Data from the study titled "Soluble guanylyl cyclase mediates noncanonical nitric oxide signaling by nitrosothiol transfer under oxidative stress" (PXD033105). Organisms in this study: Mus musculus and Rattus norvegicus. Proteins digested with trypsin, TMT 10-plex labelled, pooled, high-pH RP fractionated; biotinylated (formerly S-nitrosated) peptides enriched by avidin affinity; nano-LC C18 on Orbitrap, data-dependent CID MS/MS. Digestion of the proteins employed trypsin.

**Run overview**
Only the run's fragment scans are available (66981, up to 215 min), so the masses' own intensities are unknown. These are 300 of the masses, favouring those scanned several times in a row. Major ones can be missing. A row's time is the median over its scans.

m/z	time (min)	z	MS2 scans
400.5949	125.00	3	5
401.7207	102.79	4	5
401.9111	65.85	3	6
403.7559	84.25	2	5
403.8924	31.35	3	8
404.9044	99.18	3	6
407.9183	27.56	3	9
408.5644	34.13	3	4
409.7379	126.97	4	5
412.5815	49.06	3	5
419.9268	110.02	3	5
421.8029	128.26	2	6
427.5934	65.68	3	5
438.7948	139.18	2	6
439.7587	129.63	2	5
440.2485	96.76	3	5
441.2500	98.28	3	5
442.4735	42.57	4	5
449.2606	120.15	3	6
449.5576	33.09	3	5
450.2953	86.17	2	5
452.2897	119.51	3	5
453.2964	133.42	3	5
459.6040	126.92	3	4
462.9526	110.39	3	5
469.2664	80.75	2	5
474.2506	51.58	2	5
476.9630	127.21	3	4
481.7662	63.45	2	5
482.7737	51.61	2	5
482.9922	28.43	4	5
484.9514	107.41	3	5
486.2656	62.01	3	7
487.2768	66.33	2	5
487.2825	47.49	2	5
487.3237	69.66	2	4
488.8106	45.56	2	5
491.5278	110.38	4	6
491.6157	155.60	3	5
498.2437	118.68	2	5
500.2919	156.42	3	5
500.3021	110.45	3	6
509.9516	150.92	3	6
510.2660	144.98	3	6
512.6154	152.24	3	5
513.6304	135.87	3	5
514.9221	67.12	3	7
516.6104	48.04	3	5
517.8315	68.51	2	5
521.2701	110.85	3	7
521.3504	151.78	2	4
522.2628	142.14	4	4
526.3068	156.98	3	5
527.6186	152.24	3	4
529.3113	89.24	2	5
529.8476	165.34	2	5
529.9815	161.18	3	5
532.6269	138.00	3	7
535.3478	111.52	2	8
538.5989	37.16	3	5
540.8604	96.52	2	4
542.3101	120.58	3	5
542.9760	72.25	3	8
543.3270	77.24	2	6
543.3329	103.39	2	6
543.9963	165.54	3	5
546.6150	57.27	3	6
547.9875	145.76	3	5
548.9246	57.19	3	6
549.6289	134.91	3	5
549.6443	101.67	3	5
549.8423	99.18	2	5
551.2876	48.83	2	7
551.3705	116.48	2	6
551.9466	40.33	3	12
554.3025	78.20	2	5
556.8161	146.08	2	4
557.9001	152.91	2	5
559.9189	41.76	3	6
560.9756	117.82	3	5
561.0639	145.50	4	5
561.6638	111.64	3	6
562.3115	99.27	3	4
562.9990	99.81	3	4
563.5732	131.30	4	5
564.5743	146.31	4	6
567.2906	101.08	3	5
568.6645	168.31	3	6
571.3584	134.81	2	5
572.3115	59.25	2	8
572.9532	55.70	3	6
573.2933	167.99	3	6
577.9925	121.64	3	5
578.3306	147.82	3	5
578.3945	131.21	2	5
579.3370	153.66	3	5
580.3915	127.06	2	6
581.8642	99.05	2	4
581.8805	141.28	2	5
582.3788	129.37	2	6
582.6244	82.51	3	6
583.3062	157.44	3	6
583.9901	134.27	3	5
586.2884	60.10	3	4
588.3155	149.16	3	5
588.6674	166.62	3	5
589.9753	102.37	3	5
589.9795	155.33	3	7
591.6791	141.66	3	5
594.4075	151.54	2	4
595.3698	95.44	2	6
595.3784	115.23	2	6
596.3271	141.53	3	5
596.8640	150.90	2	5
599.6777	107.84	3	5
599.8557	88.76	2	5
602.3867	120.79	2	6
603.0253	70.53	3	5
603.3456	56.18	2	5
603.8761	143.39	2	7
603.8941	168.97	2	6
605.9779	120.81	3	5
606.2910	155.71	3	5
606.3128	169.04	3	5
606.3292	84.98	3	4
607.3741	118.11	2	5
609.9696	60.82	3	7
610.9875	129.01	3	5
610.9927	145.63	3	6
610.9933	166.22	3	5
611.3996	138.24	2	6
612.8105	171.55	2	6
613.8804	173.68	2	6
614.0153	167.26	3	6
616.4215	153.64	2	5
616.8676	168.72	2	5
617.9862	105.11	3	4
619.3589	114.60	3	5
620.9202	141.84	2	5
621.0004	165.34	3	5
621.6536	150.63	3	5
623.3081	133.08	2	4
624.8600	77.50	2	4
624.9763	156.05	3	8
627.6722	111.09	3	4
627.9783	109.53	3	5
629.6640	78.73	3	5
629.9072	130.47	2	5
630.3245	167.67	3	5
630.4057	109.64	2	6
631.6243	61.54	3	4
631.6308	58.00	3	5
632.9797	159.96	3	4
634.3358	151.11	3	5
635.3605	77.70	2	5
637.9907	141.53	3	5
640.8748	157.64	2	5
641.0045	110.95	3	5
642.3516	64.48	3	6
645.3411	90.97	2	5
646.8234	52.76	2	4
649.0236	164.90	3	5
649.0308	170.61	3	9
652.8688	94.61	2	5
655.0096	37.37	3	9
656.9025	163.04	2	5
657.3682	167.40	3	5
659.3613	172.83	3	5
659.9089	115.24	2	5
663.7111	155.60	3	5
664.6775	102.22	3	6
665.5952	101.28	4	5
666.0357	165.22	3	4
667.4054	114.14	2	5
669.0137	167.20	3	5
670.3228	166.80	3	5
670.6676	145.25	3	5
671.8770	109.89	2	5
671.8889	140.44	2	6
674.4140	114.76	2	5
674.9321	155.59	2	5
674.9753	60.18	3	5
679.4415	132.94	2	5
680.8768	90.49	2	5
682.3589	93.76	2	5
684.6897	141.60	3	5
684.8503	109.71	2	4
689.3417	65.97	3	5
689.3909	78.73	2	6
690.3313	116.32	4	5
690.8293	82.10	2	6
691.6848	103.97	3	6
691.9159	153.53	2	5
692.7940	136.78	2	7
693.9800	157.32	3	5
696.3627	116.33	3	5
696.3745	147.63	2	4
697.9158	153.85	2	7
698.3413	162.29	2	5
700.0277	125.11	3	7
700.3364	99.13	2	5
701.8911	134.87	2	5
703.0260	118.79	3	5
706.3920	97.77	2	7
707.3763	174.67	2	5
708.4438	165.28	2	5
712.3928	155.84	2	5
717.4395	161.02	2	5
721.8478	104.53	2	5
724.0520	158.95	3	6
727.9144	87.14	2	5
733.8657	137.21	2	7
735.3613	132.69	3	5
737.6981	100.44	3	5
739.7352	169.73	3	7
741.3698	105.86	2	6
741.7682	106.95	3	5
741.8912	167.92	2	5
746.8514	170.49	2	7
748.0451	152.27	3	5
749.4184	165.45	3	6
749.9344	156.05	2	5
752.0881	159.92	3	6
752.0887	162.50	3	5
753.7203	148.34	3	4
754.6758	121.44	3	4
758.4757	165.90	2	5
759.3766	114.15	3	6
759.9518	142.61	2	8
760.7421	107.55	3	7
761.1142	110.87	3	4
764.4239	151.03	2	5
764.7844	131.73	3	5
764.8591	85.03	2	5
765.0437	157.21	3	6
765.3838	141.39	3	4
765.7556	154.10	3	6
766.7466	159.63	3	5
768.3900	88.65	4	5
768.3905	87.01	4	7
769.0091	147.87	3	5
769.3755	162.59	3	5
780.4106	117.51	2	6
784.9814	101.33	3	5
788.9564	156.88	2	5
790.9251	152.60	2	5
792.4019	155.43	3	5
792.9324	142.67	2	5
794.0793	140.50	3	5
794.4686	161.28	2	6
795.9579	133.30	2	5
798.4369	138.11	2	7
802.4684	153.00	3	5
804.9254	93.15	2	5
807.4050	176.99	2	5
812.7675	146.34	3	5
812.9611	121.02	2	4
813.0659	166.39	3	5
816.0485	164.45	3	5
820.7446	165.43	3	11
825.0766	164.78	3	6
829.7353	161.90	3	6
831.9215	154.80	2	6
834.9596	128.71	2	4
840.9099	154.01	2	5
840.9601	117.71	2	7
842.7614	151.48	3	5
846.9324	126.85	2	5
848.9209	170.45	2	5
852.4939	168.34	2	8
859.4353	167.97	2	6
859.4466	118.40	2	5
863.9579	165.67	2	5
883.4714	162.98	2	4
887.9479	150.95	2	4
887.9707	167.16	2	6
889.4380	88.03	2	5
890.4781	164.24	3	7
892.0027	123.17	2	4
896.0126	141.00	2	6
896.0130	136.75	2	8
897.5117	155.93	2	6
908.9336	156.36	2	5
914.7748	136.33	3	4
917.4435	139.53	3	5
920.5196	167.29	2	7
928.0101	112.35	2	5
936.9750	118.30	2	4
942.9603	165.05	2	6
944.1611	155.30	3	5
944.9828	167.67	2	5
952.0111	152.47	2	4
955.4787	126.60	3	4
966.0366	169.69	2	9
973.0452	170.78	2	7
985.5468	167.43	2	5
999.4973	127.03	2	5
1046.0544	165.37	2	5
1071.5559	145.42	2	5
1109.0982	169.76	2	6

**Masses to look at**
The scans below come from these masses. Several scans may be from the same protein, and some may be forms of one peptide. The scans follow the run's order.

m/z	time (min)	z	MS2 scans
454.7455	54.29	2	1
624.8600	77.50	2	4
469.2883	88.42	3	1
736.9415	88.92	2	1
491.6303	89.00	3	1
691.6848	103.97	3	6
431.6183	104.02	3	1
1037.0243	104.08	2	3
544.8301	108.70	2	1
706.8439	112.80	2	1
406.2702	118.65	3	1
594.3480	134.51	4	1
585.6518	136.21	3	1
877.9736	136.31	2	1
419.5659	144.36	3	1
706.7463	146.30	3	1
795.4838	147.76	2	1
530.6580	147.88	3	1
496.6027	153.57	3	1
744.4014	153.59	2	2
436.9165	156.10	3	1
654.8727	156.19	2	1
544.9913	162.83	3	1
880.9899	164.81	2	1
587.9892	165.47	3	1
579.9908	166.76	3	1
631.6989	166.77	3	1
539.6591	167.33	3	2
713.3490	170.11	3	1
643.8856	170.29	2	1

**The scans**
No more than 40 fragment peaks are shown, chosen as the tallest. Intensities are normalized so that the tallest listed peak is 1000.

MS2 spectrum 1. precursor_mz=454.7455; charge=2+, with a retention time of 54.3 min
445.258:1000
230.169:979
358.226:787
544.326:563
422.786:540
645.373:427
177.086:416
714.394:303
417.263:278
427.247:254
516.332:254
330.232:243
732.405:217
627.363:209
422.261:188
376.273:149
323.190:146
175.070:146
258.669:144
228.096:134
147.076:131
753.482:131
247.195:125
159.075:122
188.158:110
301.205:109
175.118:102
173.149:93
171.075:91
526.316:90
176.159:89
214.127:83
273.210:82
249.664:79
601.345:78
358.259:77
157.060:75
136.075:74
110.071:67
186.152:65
Possible sequences:
1. (+229.16)-QSVTSSA (high)
From: Nck-associated protein 1 (Nckap1, P55161, Rattus norvegicus)
Peak assignments: 147.076 (int. SS-CO) | 157.060 (int. SS-H2O) | 159.075 (y2-H2O) | 175.070 (int. SS) | 177.086 (y2) | 230.169 (whole tag) | 330.232 (a1) | 358.226 (b1) | 417.263 (a2) | 427.247 (b2-H2O) | 445.258 (b2) | 516.332 (a3) | 526.316 (b3-H2O) | 544.326 (b3) | 627.363 (b4-H2O) | 645.373 (b4) | 714.394 (b5-H2O) | 732.405 (b5)

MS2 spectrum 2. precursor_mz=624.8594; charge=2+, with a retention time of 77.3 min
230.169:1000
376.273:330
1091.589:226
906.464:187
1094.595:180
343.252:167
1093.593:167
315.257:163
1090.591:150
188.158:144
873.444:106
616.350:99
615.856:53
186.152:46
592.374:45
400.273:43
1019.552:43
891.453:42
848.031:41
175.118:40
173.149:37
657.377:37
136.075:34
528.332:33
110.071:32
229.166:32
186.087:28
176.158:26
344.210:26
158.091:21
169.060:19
Possible sequences:
1. (+229.16)-IGQETDK(+229.16) (medium)
From: Nck-associated protein 1 (Nckap1, P55161, Rattus norvegicus) (or a close relative), if the peptide is right
Peak assignments: 230.169 (whole tag) | 315.257 (a1) | 343.252 (b1) | 376.273 (y1) | 400.273 (b2) | 528.332 (b3) | 615.856 (parent-H2O^2+) | 616.350 (parent-NH3^2+) | 657.377 (b4) | 873.444 (b6) | 906.464 (y6)

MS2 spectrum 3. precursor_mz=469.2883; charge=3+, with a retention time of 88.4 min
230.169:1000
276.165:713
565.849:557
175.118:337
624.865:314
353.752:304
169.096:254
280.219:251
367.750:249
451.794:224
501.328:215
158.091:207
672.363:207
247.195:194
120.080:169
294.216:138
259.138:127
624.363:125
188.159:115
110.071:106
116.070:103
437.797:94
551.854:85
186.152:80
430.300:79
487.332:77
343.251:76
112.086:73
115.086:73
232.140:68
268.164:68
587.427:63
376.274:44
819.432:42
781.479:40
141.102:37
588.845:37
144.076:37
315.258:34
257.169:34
Possible sequences:
1. (+229.16)-K(+229.16)FPAVETR (high)
From: Nck-associated protein 1 (Nckap1, P55161, Rattus norvegicus)
Peak assignments: 112.086 (imm R-NH3) | 120.080 (imm F) | 141.102 (int. PA-CO) | 158.091 (y1-NH3) | 169.096 (int. PA) | 175.118 (y1) | 230.169 (whole tag) | 259.138 (y2-NH3) | 268.164 (int. PAV) | 276.165 (y2) | 294.216 (b1^2+) | 367.750 (b2^2+) | 451.794 (b4^2+) | 501.328 (b5^2+) | 565.849 (b6^2+) | 587.427 (b1) | 672.363 (y6) | 819.432 (y7)

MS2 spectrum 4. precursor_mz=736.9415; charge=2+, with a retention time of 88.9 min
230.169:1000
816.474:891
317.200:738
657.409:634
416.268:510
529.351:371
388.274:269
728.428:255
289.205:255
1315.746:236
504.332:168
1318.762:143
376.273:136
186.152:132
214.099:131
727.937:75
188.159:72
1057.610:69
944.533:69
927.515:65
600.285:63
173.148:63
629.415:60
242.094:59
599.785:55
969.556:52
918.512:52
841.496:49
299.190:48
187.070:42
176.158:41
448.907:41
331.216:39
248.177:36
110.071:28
Possible sequences:
1. (+229.16)-SVLQPSQQK(+229.16) (high)
From: Nck-associated protein 1 (Nckap1, P55161, Rattus norvegicus)
Peak assignments: 230.169 (whole tag) | 289.205 (a1) | 317.200 (b1) | 376.273 (y1) | 388.274 (a2) | 416.268 (b2) | 504.332 (y2) | 529.351 (b3) | 629.415 (a4) | 657.409 (b4) | 727.937 (parent-H2O^2+) | 728.428 (parent-NH3^2+) | 816.474 (y5) | 841.496 (b6) | 927.515 (y6-NH3) | 944.533 (y6) | 969.556 (b7) | 1057.610 (y7)

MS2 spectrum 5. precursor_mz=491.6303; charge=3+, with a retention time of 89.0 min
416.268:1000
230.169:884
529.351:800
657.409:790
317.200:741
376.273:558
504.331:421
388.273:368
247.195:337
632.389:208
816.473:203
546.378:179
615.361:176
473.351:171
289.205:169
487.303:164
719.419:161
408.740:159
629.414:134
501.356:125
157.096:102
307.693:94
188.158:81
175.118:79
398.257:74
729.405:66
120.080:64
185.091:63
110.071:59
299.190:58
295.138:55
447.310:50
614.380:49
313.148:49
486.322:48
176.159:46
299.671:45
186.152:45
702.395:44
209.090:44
Same neutral mass as scan 4, in a different charge state and at about the same time. Shared peaks include scan 4's b1, b2, b3, b4, y1, y2 and y5.
Possible sequences:
1. (+229.16)-SVLQPSQQK(+229.16) (high)
From: Nck-associated protein 1 (Nckap1, P55161, Rattus norvegicus)
Peak assignments: 157.096 (int. PS-CO) | 185.091 (int. PS) | 230.169 (whole tag) | 289.205 (a1) | 295.138 (int. QPS-H2O) | 313.148 (int. QPS) | 317.200 (b1) | 376.273 (y1) | 388.273 (a2) | 398.257 (b2-H2O) | 408.740 (y5^2+) | 416.268 (b2) | 486.322 (y2-H2O) | 487.303 (y2-NH3) | 501.356 (a3) | 504.331 (y2) | 529.351 (b3) | 614.380 (y3-H2O) | 615.361 (y3-NH3) | 629.414 (a4) | 632.389 (y3) | 657.409 (b4) | 702.395 (y4-NH3) | 719.419 (y4) | 816.473 (y5)

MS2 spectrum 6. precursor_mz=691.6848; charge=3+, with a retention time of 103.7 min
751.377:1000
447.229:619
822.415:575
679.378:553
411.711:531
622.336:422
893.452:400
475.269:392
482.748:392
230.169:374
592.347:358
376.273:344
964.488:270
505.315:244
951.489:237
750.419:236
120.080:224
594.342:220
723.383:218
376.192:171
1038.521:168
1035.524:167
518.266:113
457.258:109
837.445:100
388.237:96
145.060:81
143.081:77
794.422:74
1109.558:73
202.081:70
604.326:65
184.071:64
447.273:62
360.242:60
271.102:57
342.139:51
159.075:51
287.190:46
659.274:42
Possible sequences:
1. (+229.16)-GTSFEAAAASGGSASSEK(+229.16) (high)
From: Electron transfer flavoprotein subunit alpha, mitochondrial (Etfa, P13803, Rattus norvegicus)
Peak assignments: 120.080 (imm F) | 143.081 (int. AA) | 145.060 (int. SG) | 159.075 (int. AS) | 184.071 (int. SGG-H2O) | 202.081 (int. SGG) | 230.169 (whole tag) | 287.190 (b1) | 360.242 (a2) | 376.273 (y1) | 388.237 (b2) | 447.273 (a3) | 457.258 (b3-H2O) | 475.269 (b3) | 505.315 (y2) | 592.347 (y3) | 594.342 (a4) | 604.326 (b4-H2O) | 622.336 (b4) | 679.378 (y4) | 723.383 (a5) | 750.419 (y5) | 751.377 (b5) | 794.422 (a6) | 822.415 (b6) | 837.445 (y6) | 893.452 (b7) | 951.489 (y8) | 964.488 (b8) | 1035.524 (b9) | 1038.521 (y9) | 1109.558 (y10)

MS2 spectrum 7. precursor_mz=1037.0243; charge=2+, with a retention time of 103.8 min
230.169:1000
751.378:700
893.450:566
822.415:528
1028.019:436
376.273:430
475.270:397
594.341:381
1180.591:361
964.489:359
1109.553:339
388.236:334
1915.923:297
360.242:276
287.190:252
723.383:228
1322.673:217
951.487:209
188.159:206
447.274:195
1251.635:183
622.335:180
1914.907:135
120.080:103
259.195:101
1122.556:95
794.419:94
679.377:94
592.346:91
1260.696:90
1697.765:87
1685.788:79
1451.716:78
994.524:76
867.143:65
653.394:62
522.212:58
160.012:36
The same neutral mass as scan 6, at another charge and at about the same time. The peaks in common include that scan's b6, b7, b8, y1, y3, y4, y8 and y10.
Possible sequences:
1. (+229.16)-GTSFEAAAASGGSASSEK(+229.16) (high)
From: Electron transfer flavoprotein subunit alpha, mitochondrial (Etfa, P13803, Rattus norvegicus)
Peak assignments: 120.080 (imm F) | 230.169 (whole tag) | 259.195 (a1) | 287.190 (b1) | 360.242 (a2) | 376.273 (y1) | 388.236 (b2) | 447.274 (a3) | 475.270 (b3) | 592.346 (y3) | 594.341 (a4) | 622.335 (b4) | 679.377 (y4) | 723.383 (a5) | 751.378 (b5) | 794.419 (a6) | 822.415 (b6) | 893.450 (b7) | 951.487 (y8) | 964.489 (b8) | 1028.019 (parent-H2O^2+) | 1109.553 (y10) | 1122.556 (b10) | 1180.591 (y11) | 1251.635 (y12) | 1322.673 (y13) | 1451.716 (y14) | 1697.765 (b17)

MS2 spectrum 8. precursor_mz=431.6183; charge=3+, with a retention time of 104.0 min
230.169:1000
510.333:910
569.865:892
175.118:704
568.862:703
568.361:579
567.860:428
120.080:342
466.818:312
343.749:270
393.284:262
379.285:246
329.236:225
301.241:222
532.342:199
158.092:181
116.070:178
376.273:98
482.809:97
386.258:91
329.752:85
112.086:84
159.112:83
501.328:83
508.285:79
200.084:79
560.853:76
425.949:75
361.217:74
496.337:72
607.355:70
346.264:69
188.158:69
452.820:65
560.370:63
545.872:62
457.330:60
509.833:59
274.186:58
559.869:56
Possible sequences:
1. (+229.16)-VK(+229.16)VFSVR (high)
From: Electron transfer flavoprotein subunit alpha, mitochondrial (Etfa, P13803, Rattus norvegicus)
Peak assignments: 112.086 (imm R-NH3) | 120.080 (imm F) | 158.092 (y1-NH3) | 175.118 (y1) | 230.169 (whole tag) | 274.186 (y2) | 301.241 (a1) | 329.236 (b1) | 343.749 (b2^2+) | 361.217 (y3) | 393.284 (b3^2+) | 457.330 (int. K(+229.16)V) | 466.818 (b4^2+) | 482.809 (y6^2+) | 501.328 (b5-H2O^2+) | 508.285 (y4) | 510.333 (b5^2+) | 559.869 (b6^2+) | 560.370 (b6^2+ 13C) | 607.355 (y5)

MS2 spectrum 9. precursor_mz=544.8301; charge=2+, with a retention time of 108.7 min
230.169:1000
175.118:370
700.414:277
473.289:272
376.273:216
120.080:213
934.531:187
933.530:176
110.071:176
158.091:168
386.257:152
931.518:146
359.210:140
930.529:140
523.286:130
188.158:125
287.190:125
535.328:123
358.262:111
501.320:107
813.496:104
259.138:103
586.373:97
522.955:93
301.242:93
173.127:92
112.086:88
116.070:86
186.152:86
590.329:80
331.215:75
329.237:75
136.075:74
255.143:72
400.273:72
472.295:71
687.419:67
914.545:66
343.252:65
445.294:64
Possible sequences:
1. (+229.16)-GVSLNLTR (high)
From: Dual specificity tyrosine-phosphorylation-regulated kinase 1A (Dyrk1a, Q63470, Rattus norvegicus) (or a close relative)
Peak assignments: 112.086 (imm R-NH3) | 158.091 (y1-NH3) | 175.118 (y1) | 230.169 (whole tag) | 259.138 (y2-NH3) | 287.190 (b1) | 358.262 (a2) | 386.257 (b2) | 445.294 (a3) | 473.289 (b3) | 586.373 (b4) | 700.414 (b5) | 813.496 (b6) | 914.545 (b7)

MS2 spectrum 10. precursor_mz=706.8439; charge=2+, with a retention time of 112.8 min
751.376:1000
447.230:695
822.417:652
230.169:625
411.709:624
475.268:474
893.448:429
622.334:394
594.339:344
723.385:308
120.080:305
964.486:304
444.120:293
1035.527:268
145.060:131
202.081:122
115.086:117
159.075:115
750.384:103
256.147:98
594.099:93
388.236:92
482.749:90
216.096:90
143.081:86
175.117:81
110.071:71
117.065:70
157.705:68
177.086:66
Compared with scan 6, the neutral mass is about 660.36 Da lighter. Shared peaks include scan 6's b2, b3, b4, b5, b6, b7, b8 and b9. Shifted by that mass: that scan's y6 to 177.086 (y2 here).
Possible sequences:
1. (+229.16)-GTSFEAAAASGGSA (high)
From: Electron transfer flavoprotein subunit alpha, mitochondrial (Etfa, P13803, Rattus norvegicus)
Peak assignments: 115.086 (int. AA-CO) | 117.065 (int. SG-CO) | 120.080 (imm F) | 143.081 (int. AA) | 145.060 (int. SG) | 159.075 (y2-H2O) | 177.086 (y2) | 202.081 (int. SGG) | 216.096 (y3-H2O) | 230.169 (whole tag) | 388.236 (b2) | 475.268 (b3) | 594.339 (a4) | 622.334 (b4) | 723.385 (a5) | 751.376 (b5) | 822.417 (b6) | 893.448 (b7) | 964.486 (b8) | 1035.527 (b9)

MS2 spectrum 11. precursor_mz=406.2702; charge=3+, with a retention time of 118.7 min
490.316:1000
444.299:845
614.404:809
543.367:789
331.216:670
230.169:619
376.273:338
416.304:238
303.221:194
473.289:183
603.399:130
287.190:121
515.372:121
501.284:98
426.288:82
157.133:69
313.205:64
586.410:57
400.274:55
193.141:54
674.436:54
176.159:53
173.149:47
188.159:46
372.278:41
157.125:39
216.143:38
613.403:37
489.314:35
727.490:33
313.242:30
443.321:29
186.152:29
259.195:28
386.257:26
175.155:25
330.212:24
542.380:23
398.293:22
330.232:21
Possible sequences:
1. (+229.16)-TIVAINK(+229.16) (high)
From: Electron transfer flavoprotein subunit alpha, mitochondrial (Etfa, P13803, Rattus norvegicus)
Peak assignments: 230.169 (whole tag) | 303.221 (a1) | 331.216 (b1) | 376.273 (y1) | 416.304 (a2) | 426.288 (b2-H2O) | 444.299 (b2) | 473.289 (y2-NH3) | 490.316 (y2) | 515.372 (a3) | 543.367 (b3) | 586.410 (a4) | 603.399 (y3) | 614.404 (b4) | 674.436 (y4) | 727.490 (b5)

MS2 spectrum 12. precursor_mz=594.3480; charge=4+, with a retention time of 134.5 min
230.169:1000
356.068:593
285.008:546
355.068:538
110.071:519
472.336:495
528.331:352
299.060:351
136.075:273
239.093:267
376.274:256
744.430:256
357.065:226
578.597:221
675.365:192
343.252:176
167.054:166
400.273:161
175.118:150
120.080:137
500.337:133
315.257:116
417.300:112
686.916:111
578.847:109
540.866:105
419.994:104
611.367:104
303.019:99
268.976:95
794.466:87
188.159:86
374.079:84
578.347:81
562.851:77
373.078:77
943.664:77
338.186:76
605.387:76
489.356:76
Possible sequences:
1. (+229.16)-LGQM(+15.99)IVDYEHPLK(+229.16)K(+229.16) (high)
From: Nck-associated protein 1 (Nckap1, P55161, Rattus norvegicus)
Peak assignments: 110.071 (imm H) | 136.075 (imm Y) | 230.169 (whole tag) | 315.257 (a1) | 343.252 (b1) | 376.274 (y1) | 400.273 (b2) | 472.336 (y4^2+) | 500.337 (a3) | 528.331 (b3) | 540.866 (y5^2+) | 578.347 (parent-CH4SO^4+) | 605.387 (y6^2+) | 611.367 (b4-CH4SO) | 675.365 (b4) | 686.916 (y7^2+) | 744.430 (y8^2+) | 943.664 (y4)

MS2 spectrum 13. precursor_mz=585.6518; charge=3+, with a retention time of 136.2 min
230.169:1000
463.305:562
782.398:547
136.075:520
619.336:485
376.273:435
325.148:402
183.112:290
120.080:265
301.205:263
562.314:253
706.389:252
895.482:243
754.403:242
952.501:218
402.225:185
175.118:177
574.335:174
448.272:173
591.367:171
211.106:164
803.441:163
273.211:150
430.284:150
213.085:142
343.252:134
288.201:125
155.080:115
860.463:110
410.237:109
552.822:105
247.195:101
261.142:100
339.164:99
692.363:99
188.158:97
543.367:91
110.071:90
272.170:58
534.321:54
Possible sequences:
1. (+229.16)-AFNGYLGPDQSK(+229.16) (high)
From: S-formylglutathione hydrolase (Esd, B0BNE5, Rattus norvegicus)
Peak assignments: 120.080 (imm F) | 136.075 (imm Y) | 155.080 (int. GP) | 213.085 (int. PD) | 230.169 (whole tag) | 273.211 (a1) | 301.205 (b1) | 376.273 (y1) | 402.225 (y5^2+) | 448.272 (b2) | 463.305 (y2) | 534.321 (a3) | 562.314 (b3) | 574.335 (y3-NH3) | 591.367 (y3) | 619.336 (b4) | 706.389 (y4) | 754.403 (a5) | 782.398 (b5) | 803.441 (y5) | 860.463 (y6) | 895.482 (b6) | 952.501 (b7)

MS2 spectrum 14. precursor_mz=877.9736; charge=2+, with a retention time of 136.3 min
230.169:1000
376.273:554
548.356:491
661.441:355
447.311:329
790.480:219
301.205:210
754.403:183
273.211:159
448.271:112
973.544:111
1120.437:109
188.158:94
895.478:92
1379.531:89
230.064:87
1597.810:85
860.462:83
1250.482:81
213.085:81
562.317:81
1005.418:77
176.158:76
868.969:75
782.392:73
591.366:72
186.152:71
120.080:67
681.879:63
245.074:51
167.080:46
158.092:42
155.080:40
The same neutral mass as scan 13, at another charge and at about the same time. The peaks in common include scan 13's b1, b2, b3, b5, b6, y1, y3 and y6.
Possible sequences:
1. (+229.16)-AFNGYLGPDQSK(+229.16) (high)
From: S-formylglutathione hydrolase (Esd, B0BNE5, Rattus norvegicus)
Peak assignments: 120.080 (imm F) | 230.169 (whole tag) | 273.211 (a1) | 301.205 (b1) | 376.273 (y1) | 448.271 (b2) | 562.317 (b3) | 591.366 (y3) | 754.403 (a5) | 782.392 (b5) | 860.462 (y6) | 868.969 (parent-H2O^2+) | 895.478 (b6) | 973.544 (y7)

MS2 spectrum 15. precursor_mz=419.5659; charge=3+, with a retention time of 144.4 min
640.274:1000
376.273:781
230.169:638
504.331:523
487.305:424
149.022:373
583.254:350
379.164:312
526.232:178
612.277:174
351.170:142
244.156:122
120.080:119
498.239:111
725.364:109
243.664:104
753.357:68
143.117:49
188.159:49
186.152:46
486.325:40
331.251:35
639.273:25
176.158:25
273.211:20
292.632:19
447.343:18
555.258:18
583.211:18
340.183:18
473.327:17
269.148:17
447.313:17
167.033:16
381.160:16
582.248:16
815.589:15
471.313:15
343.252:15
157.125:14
Possible sequences:
1. (+229.16)-C(+45.99)FGGLQK(+229.16) (high)
From: S-formylglutathione hydrolase (Esd, B0BNE5, Rattus norvegicus)
Peak assignments: 120.080 (imm F) | 230.169 (whole tag) | 244.156 (y2-NH3^2+) | 351.170 (a1) | 376.273 (y1) | 379.164 (b1) | 487.305 (y2-NH3) | 498.239 (a2) | 504.331 (y2) | 526.232 (b2) | 555.258 (a3) | 583.254 (b3) | 612.277 (a4) | 640.274 (b4) | 725.364 (a5) | 753.357 (b5)

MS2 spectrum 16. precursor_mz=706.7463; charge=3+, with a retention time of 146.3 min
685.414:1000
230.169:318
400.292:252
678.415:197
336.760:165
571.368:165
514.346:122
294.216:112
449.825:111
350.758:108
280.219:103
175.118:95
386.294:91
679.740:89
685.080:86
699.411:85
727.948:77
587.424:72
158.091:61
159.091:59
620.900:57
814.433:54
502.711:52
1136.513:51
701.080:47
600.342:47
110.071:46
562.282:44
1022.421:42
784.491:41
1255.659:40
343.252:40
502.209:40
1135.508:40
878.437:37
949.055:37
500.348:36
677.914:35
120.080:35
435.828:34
Possible sequences:
1. (+229.16)-K(+229.16)LVVENVDVLTQM(+15.99)R (high)
From: Nck-associated protein 1 (Nckap1, P55161, Rattus norvegicus)
Peak assignments: 158.091 (y1-NH3) | 175.118 (y1) | 230.169 (whole tag) | 294.216 (b1^2+) | 350.758 (b2^2+) | 400.292 (b3^2+) | 449.825 (b4^2+) | 514.346 (b5^2+) | 571.368 (b6^2+) | 587.424 (b1) | 600.342 (y5-CH4SO) | 620.900 (b7^2+) | 678.415 (b8^2+) | 685.414 (parent-CH4SO^3+) | 699.411 (y6-CH4SO) | 727.948 (b9^2+) | 784.491 (b10^2+) | 814.433 (y7-CH4SO) | 878.437 (y7) | 1255.659 (y11-CH4SO)

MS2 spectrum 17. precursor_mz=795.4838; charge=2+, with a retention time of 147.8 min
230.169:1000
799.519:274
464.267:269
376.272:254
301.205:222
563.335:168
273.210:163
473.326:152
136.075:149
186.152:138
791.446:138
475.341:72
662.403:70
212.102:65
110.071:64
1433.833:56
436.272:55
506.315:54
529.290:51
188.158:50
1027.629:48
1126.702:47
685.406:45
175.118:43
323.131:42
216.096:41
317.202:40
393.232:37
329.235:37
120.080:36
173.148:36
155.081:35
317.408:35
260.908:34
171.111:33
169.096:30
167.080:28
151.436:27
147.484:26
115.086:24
Possible sequences:
1. (+229.16)-AYVVEPNLVK(+229.16) (high)
From: GPI-N-acetylgalactosamine transferase PGAP4 (Pgap4, Q5EB73, Rattus norvegicus)
Peak assignments: 136.075 (imm Y) | 212.102 (int. PN) | 230.169 (whole tag) | 273.210 (a1) | 301.205 (b1) | 376.272 (y1) | 436.272 (a2) | 464.267 (b2) | 475.341 (y2) | 563.335 (b3) | 662.403 (b4) | 791.446 (b5) | 799.519 (y5) | 1027.629 (y7) | 1126.702 (y8)

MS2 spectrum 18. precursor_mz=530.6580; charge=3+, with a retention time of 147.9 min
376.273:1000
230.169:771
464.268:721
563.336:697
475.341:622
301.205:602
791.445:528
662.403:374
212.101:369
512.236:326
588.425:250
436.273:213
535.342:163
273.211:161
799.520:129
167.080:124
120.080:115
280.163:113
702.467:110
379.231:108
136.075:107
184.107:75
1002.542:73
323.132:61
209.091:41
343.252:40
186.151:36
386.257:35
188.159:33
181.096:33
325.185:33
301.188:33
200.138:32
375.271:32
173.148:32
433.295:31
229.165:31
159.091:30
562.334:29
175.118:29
The same neutral mass as scan 17, at another charge and at about the same time. Recurring here: that scan's b1, b2, b3, b4, b5, y1, y2 and y5.
Possible sequences:
1. (+229.16)-AYVVEPNLVK(+229.16) (high)
From: GPI-N-acetylgalactosamine transferase PGAP4 (Pgap4, Q5EB73, Rattus norvegicus)
Peak assignments: 136.075 (imm Y) | 184.107 (int. PN-CO) | 212.101 (int. PN) | 230.169 (whole tag) | 273.211 (a1) | 301.205 (b1) | 325.185 (int. PNL) | 376.273 (y1) | 436.273 (a2) | 464.268 (b2) | 475.341 (y2) | 535.342 (a3) | 563.336 (b3) | 588.425 (y3) | 662.403 (b4) | 702.467 (y4) | 791.445 (b5) | 799.520 (y5) | 1002.542 (b7)

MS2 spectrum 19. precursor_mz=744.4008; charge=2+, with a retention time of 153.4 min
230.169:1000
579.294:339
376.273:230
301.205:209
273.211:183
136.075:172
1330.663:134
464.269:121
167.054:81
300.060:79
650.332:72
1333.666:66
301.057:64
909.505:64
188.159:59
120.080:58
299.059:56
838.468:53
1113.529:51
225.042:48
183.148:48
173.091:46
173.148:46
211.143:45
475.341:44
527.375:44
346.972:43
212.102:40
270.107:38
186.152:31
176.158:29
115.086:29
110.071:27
Possible sequences:
1. (+229.16)-AYDATC(+45.99)LVK(+229.16) (high)
From: S-formylglutathione hydrolase (Esd, B0BNE5, Rattus norvegicus)
Peak assignments: 136.075 (imm Y) | 173.091 (int. AT) | 230.169 (whole tag) | 273.211 (a1) | 301.205 (b1) | 376.273 (y1) | 464.269 (b2) | 475.341 (y2) | 579.294 (b3) | 650.332 (b4) | 838.468 (y5) | 909.505 (y6)

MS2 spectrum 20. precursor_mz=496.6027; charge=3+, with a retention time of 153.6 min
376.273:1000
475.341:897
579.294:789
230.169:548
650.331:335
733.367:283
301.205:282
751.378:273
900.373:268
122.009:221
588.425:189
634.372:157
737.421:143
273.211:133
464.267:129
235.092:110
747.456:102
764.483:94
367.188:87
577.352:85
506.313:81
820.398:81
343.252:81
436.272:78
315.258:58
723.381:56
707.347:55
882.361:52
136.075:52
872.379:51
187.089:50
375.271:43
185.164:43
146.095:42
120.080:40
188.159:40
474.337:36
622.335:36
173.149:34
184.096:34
Same neutral mass as scan 19, in a different charge state and at about the same time. Shared peaks include scan 19's b1, b2, b3, b4, y1 and y2.
Possible sequences:
1. (+229.16)-AYDATC(+45.99)LVK(+229.16) (high)
From: S-formylglutathione hydrolase (Esd, B0BNE5, Rattus norvegicus)
Peak assignments: 136.075 (imm Y) | 230.169 (whole tag) | 273.211 (a1) | 301.205 (b1) | 376.273 (y1) | 436.272 (a2) | 464.267 (b2) | 475.341 (y2) | 579.294 (b3) | 588.425 (y3) | 622.335 (a4) | 650.331 (b4) | 723.381 (a5) | 733.367 (b5-H2O) | 737.421 (y4) | 751.378 (b5) | 872.379 (a6) | 882.361 (b6-H2O) | 900.373 (b6)

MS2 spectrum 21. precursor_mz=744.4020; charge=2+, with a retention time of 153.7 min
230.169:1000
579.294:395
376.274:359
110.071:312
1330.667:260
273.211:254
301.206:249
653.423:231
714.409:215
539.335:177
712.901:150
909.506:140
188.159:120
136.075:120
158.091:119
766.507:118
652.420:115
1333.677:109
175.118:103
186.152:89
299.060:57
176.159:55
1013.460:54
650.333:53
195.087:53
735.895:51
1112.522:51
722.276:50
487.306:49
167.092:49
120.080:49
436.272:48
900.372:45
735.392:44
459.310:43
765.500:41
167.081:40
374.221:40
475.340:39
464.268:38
The same precursor as scan 19 and at about the same time. Shared peaks include that scan's b1, b2, b3, b4, y1, y2 and y6.
Possible sequences:
1. (+229.16)-AYDATC(+45.99)LVK(+229.16) (high)
From: S-formylglutathione hydrolase (Esd, B0BNE5, Rattus norvegicus)
Peak assignments: 136.075 (imm Y) | 230.169 (whole tag) | 273.211 (a1) | 301.206 (b1) | 376.274 (y1) | 436.272 (a2) | 464.268 (b2) | 475.340 (y2) | 579.294 (b3) | 650.333 (b4) | 735.392 (parent-H2O^2+) | 735.895 (parent-NH3^2+) | 900.372 (b6) | 909.506 (y6) | 1013.460 (b7) | 1112.522 (b8)

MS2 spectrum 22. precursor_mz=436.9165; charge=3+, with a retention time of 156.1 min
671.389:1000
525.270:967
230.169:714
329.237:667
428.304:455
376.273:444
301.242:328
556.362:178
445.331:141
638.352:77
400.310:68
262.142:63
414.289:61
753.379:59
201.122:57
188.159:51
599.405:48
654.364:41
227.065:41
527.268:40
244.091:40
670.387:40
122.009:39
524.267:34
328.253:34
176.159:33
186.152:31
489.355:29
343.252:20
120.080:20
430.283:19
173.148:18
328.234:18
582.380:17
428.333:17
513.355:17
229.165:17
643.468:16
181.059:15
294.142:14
Possible sequences:
1. (+229.16)-VVQDLC(+45.99)K(+229.16) (high)
From: Electron transfer flavoprotein subunit alpha, mitochondrial (Etfa, P13803, Rattus norvegicus)
Peak assignments: 230.169 (whole tag) | 244.091 (int. QD) | 301.242 (a1) | 329.237 (b1) | 376.273 (y1) | 400.310 (a2) | 428.304 (b2) | 525.270 (y2) | 556.362 (b3) | 638.352 (y3) | 654.364 (b4-NH3) | 671.389 (b4) | 753.379 (y4)

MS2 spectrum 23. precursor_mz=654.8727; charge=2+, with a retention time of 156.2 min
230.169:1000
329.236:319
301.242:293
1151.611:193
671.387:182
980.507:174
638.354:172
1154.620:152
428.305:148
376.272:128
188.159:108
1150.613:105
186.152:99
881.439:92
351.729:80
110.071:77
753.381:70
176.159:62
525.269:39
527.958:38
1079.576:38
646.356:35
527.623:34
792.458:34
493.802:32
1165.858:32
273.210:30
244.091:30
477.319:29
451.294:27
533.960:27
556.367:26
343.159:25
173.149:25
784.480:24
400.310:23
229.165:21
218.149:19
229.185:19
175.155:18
The same neutral mass as scan 22, at another charge and at about the same time. Recurring here: scan 22's b1, b2, b3, b4, y1, y2, y3 and y4.
Possible sequences:
1. (+229.16)-VVQDLC(+45.99)K(+229.16) (high)
From: Electron transfer flavoprotein subunit alpha, mitochondrial (Etfa, P13803, Rattus norvegicus)
Peak assignments: 230.169 (whole tag) | 244.091 (int. QD) | 301.242 (a1) | 329.236 (b1) | 343.159 (int. VQD) | 376.272 (y1) | 400.310 (a2) | 428.305 (b2) | 525.269 (y2) | 556.367 (b3) | 638.354 (y3) | 646.356 (parent-NH3^2+) | 671.387 (b4) | 753.381 (y4) | 784.480 (b5) | 881.439 (y5) | 980.507 (y6)

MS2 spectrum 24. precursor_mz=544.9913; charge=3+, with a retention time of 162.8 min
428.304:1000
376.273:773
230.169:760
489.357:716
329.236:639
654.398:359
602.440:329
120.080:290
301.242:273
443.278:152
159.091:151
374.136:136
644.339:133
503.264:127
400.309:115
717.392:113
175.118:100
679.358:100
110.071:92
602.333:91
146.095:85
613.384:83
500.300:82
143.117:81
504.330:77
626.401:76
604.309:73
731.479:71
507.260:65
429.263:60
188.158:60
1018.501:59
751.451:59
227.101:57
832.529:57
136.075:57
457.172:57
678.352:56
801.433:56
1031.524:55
Possible sequences:
1. (+229.16)-VVPEM(+15.99)TEILK(+229.16) (high)
From: Electron transfer flavoprotein subunit alpha, mitochondrial (Etfa, P13803, Rattus norvegicus)
Peak assignments: 227.101 (int. PE) | 230.169 (whole tag) | 301.242 (a1) | 329.236 (b1) | 374.136 (int. PEM(+15.99)) | 376.273 (y1) | 400.309 (a2) | 428.304 (b2) | 489.357 (y2) | 602.440 (y3) | 626.401 (a4) | 654.398 (b4) | 731.479 (y4) | 801.433 (b5) | 832.529 (y5) | 1031.524 (b7)
Probable second peptide in the scan: (+229.16)-SADTLWDIQK(+229.16) (3+), giving 503.264 (b3) | 504.330 (y2) | 604.309 (b4) | 717.392 (b5) | 1018.501 (b7)

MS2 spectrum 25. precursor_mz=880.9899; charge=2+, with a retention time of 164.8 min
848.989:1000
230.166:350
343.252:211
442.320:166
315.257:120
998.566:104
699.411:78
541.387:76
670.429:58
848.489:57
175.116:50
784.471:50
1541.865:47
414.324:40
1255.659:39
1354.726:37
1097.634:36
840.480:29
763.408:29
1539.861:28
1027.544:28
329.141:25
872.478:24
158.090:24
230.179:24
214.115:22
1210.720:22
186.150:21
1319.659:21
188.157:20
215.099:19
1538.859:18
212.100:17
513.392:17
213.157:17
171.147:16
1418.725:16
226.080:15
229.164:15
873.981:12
Possible sequences:
1. (+229.16)-LVVENVDVLTQM(+15.99)R (high)
From: Nck-associated protein 1 (Nckap1, P55161, Rattus norvegicus)
Peak assignments: 158.090 (y1-NH3) | 175.116 (y1) | 230.166 (whole tag) | 315.257 (a1) | 329.141 (int. NVD) | 343.252 (b1) | 414.324 (a2) | 442.320 (b2) | 513.392 (a3) | 541.387 (b3) | 670.429 (b4) | 699.411 (y6-CH4SO) | 763.408 (y6) | 784.471 (b5) | 848.989 (parent-CH4SO^2+) | 872.478 (parent-NH3^2+) | 998.566 (b7) | 1027.544 (y9-CH4SO) | 1097.634 (b8) | 1210.720 (b9) | 1255.659 (y11-CH4SO) | 1319.659 (y11) | 1354.726 (y12-CH4SO) | 1418.725 (y12)

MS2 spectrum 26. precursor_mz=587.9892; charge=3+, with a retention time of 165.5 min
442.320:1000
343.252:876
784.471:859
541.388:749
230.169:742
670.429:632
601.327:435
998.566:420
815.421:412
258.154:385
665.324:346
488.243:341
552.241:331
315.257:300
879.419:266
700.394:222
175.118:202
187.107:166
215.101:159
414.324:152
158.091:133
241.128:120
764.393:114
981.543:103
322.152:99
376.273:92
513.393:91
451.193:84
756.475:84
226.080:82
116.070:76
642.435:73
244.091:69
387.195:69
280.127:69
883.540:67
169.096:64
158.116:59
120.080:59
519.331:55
Compared with scan 25, the neutral mass is about 0.98 Da heavier. Recurring here: scan 25's b1, b2, b3, b4, b5, b7 and y1. Moved by the same mass: that scan's y6 to 764.393.
Possible sequences:
1. (+229.16)-LVVENVDVLTQ(+0.98)M(+15.99)R (high)
From: Nck-associated protein 1 (Nckap1, P55161, Rattus norvegicus)
Peak assignments: 158.091 (y1-NH3) | 175.118 (y1) | 187.107 (int. VD-CO) | 215.101 (int. VD) | 226.080 (int. EN-H2O) | 230.169 (whole tag) | 244.091 (int. EN) | 258.154 (y2-CH4SO) | 315.257 (a1) | 322.152 (y2) | 343.252 (b1) | 387.195 (y3-CH4SO) | 414.324 (a2) | 442.320 (b2) | 451.193 (y3) | 488.243 (y4-CH4SO) | 513.393 (a3) | 541.388 (b3) | 552.241 (y4) | 601.327 (y5-CH4SO) | 642.435 (a4) | 665.324 (y5) | 670.429 (b4) | 700.394 (y6-CH4SO) | 756.475 (a5) | 764.393 (y6) | 784.471 (b5) | 815.421 (y7-CH4SO) | 879.419 (y7) | 883.540 (b6) | 981.543 (b7-NH3) | 998.566 (b7)

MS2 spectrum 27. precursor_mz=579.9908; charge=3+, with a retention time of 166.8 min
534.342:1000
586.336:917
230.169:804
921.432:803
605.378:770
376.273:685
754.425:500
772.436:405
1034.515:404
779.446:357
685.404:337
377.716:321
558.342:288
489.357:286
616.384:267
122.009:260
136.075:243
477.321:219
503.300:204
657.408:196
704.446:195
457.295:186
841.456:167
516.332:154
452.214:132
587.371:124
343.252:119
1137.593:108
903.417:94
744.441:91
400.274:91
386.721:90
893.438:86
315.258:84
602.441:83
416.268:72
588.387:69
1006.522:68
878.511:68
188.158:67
Possible sequences:
1. (+229.16)-LGGEVSC(+45.99)LVAGTK(+229.16) (high)
From: Electron transfer flavoprotein subunit alpha, mitochondrial (Etfa, P13803, Rattus norvegicus)
Peak assignments: 230.169 (whole tag) | 315.258 (a1) | 343.252 (b1) | 376.273 (y1) | 400.274 (b2) | 457.295 (b3) | 477.321 (y2) | 516.332 (y3-H2O) | 534.342 (y3) | 558.342 (a4) | 586.336 (b4) | 587.371 (y4-H2O) | 605.378 (y4) | 657.408 (a5) | 685.404 (b5) | 704.446 (y5) | 744.441 (a6) | 754.425 (b6-H2O) | 772.436 (b6) | 893.438 (a7) | 903.417 (b7-H2O) | 921.432 (b7) | 1006.522 (a8) | 1034.515 (b8)

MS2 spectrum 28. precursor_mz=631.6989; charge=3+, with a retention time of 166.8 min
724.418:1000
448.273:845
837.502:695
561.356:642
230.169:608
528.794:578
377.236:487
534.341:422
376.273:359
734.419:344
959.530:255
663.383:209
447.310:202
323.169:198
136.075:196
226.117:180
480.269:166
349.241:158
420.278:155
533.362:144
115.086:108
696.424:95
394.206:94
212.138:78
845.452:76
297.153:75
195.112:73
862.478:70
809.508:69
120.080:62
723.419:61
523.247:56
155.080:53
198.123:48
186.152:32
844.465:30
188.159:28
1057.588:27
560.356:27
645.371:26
Possible sequences:
1. (+229.16)-FAIYLPPQAESAK(+229.16) (high)
From: S-formylglutathione hydrolase (Esd, B0BNE5, Rattus norvegicus)
Peak assignments: 120.080 (imm F) | 136.075 (imm Y) | 195.112 (int. PP) | 198.123 (int. PQ-CO) | 226.117 (int. PQ) | 230.169 (whole tag) | 297.153 (int. PQA) | 323.169 (int. PPQ) | 349.241 (a1) | 376.273 (y1) | 377.236 (b1) | 394.206 (int. PPQA) | 420.278 (a2) | 447.310 (y2) | 448.273 (b2) | 480.269 (y7^2+) | 523.247 (int. PPQAE) | 528.794 (y8^2+) | 533.362 (a3) | 534.341 (y3) | 561.356 (b3) | 645.371 (y4-H2O) | 663.383 (y4) | 696.424 (a4) | 724.418 (b4) | 734.419 (y5) | 809.508 (a5) | 837.502 (b5) | 844.465 (y6-H2O) | 845.452 (y6-NH3) | 862.478 (y6) | 959.530 (y7)

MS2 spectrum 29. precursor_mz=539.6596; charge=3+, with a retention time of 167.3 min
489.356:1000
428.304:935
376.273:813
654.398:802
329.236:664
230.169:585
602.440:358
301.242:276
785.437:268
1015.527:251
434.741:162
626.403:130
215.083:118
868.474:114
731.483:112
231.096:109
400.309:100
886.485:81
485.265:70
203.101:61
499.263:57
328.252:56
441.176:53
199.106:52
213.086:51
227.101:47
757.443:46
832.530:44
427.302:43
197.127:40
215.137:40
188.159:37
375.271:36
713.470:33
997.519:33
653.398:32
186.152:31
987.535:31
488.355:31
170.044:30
Relative to scan 24, this peptide measures about 16.00 Da lighter. Recurring here: scan 24's b1, b2, b4, y1, y2, y3, y4 and y5. Shifted by that mass: that scan's b5 to 785.437, b7 to 1015.527.
Possible sequences:
1. (+229.16)-VVPEMTEILK(+229.16) (high)
From: Electron transfer flavoprotein subunit alpha, mitochondrial (Etfa, P13803, Rattus norvegicus)
Peak assignments: 197.127 (int. VP) | 199.106 (int. PE-CO) | 203.101 (int. TE-CO) | 213.086 (int. TE-H2O) | 227.101 (int. PE) | 230.169 (whole tag) | 231.096 (int. TE) | 301.242 (a1) | 329.236 (b1) | 376.273 (y1) | 400.309 (a2) | 428.304 (b2) | 489.356 (y2) | 602.440 (y3) | 626.403 (a4) | 654.398 (b4) | 713.470 (y4-H2O) | 731.483 (y4) | 757.443 (a5) | 785.437 (b5) | 832.530 (y5) | 868.474 (b6-H2O) | 886.485 (b6) | 987.535 (a7) | 997.519 (b7-H2O) | 1015.527 (b7)

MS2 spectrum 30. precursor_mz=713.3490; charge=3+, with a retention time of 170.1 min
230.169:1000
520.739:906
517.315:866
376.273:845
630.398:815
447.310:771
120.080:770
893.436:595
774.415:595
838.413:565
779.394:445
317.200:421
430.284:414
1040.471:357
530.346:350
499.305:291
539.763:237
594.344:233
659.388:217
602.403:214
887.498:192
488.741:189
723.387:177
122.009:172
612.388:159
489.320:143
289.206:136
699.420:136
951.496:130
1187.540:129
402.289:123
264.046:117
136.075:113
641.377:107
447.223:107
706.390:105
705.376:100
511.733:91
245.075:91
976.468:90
Possible sequences:
1. (+229.16)-SLSLC(+45.99)NM(+15.99)FLDEM(+15.99)AK(+229.16) (high)
From: Nck-associated protein 1 (Nckap1, P55161, Rattus norvegicus)
Peak assignments: 120.080 (imm F) | 230.169 (whole tag) | 245.075 (int. DE) | 264.046 (int. C(+45.99)N) | 289.206 (a1) | 317.200 (b1) | 376.273 (y1) | 402.289 (a2) | 430.284 (b2) | 447.310 (y2) | 489.320 (a3) | 499.305 (b3-H2O) | 517.315 (b3) | 530.346 (y3-CH4SO) | 594.344 (y3) | 602.403 (a4) | 612.388 (b4-H2O) | 630.398 (b4) | 659.388 (y4-CH4SO) | 705.376 (y4-H2O) | 723.387 (y4) | 774.415 (y5-CH4SO) | 779.394 (b5) | 838.413 (y5) | 887.498 (y6-CH4SO) | 893.436 (b6) | 951.496 (y6) | 976.468 (b7-CH4SO) | 1040.471 (b7) | 1187.540 (b8)

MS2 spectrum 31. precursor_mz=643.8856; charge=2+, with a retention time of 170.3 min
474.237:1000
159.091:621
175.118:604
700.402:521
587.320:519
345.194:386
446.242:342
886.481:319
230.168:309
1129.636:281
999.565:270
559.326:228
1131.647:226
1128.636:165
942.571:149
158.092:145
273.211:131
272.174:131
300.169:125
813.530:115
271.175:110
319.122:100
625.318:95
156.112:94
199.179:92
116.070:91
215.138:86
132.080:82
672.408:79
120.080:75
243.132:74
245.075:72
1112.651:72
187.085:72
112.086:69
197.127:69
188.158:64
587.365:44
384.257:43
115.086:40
Possible sequences:
1. (+229.16)-DEIIWLLR (high)
From: Nck-associated protein 1 (Nckap1, P55161, Rattus norvegicus)
Peak assignments: 112.086 (imm R-NH3) | 158.092 (y1-NH3) | 159.091 (imm W) | 175.118 (y1) | 215.138 (int. EI-CO) | 230.168 (whole tag) | 243.132 (int. EI) | 271.175 (y2-NH3) | 272.174 (int. IW-CO) | 300.169 (int. IW) | 345.194 (b1) | 384.257 (y3-NH3) | 446.242 (a2) | 474.237 (b2) | 559.326 (a3) | 587.320 (b3) | 587.365 (y4) | 672.408 (a4) | 700.402 (b4) | 813.530 (y6) | 886.481 (b5) | 942.571 (y7) | 999.565 (b6) | 1112.651 (b7)

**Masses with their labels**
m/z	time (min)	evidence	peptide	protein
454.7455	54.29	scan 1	(+229.16)-QSVTSSA	Nckap1
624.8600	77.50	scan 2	(+229.16)-IGQETDK(+229.16) (uncertain)	Nckap1 (or a close relative), if the peptide is right
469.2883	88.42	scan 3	(+229.16)-K(+229.16)FPAVETR	Nckap1
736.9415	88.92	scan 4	(+229.16)-SVLQPSQQK(+229.16)	Nckap1
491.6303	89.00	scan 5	(+229.16)-SVLQPSQQK(+229.16)	Nckap1
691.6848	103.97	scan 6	(+229.16)-GTSFEAAAASGGSASSEK(+229.16)	Etfa
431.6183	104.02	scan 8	(+229.16)-VK(+229.16)VFSVR	Etfa
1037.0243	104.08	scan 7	(+229.16)-GTSFEAAAASGGSASSEK(+229.16)	Etfa
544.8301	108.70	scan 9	(+229.16)-GVSLNLTR	Dyrk1a (or a close relative)
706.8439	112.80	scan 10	(+229.16)-GTSFEAAAASGGSA	Etfa
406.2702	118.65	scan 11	(+229.16)-TIVAINK(+229.16)	Etfa
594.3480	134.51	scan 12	(+229.16)-LGQM(+15.99)IVDYEHPLK(+229.16)K(+229.16)	Nckap1
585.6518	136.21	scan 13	(+229.16)-AFNGYLGPDQSK(+229.16)	Esd
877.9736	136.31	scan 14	(+229.16)-AFNGYLGPDQSK(+229.16)	Esd
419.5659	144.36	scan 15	(+229.16)-C(+45.99)FGGLQK(+229.16)	Esd
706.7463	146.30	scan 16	(+229.16)-K(+229.16)LVVENVDVLTQM(+15.99)R	Nckap1
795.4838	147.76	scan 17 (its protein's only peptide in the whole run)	(+229.16)-AYVVEPNLVK(+229.16)	Pgap4 (rests on one peptide)
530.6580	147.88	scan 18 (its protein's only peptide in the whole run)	(+229.16)-AYVVEPNLVK(+229.16)	Pgap4 (rests on one peptide)
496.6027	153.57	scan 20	(+229.16)-AYDATC(+45.99)LVK(+229.16)	Esd
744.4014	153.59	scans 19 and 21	(+229.16)-AYDATC(+45.99)LVK(+229.16)	Esd
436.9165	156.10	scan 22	(+229.16)-VVQDLC(+45.99)K(+229.16)	Etfa
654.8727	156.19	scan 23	(+229.16)-VVQDLC(+45.99)K(+229.16)	Etfa
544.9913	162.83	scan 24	(+229.16)-VVPEM(+15.99)TEILK(+229.16)	Etfa
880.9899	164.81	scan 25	(+229.16)-LVVENVDVLTQM(+15.99)R	Nckap1
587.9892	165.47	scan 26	(+229.16)-LVVENVDVLTQ(+0.98)M(+15.99)R	Nckap1
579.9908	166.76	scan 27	(+229.16)-LGGEVSC(+45.99)LVAGTK(+229.16)	Etfa
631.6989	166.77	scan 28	(+229.16)-FAIYLPPQAESAK(+229.16)	Esd
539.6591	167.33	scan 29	(+229.16)-VVPEMTEILK(+229.16)	Etfa
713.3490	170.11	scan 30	(+229.16)-SLSLC(+45.99)NM(+15.99)FLDEM(+15.99)AK(+229.16)	Nckap1
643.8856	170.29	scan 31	(+229.16)-DEIIWLLR	Nckap1

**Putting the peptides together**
- Scans 1, 3, 4, 5, 12, 16, 25, 26, 30 and 31: 8 peptides of Nck-associated protein 1 (Nckap1, P55161, Rattus norvegicus). These scans cover residues 4-12, 63-70, 178-191, 380-387, 595-608, 868-881 and 1122-1128 of its 1128 residues. Scan 2 may belong here too.
- Scans 6, 7, 8, 10, 11, 22, 23, 24, 27 and 29: 7 peptides of Electron transfer flavoprotein subunit alpha, mitochondrial (Etfa, P13803, Rattus norvegicus). These scans cover residues 47-59, 63-69, 163-187, 295-301 and 322-331 of its 333 residues.
- Scans 13, 14, 15, 19, 20, 21 and 28: 4 peptides of S-formylglutathione hydrolase (Esd, B0BNE5, Rattus norvegicus). These scans cover residues 11-17, 32-44, 187-198 and 201-209 of its 282 residues.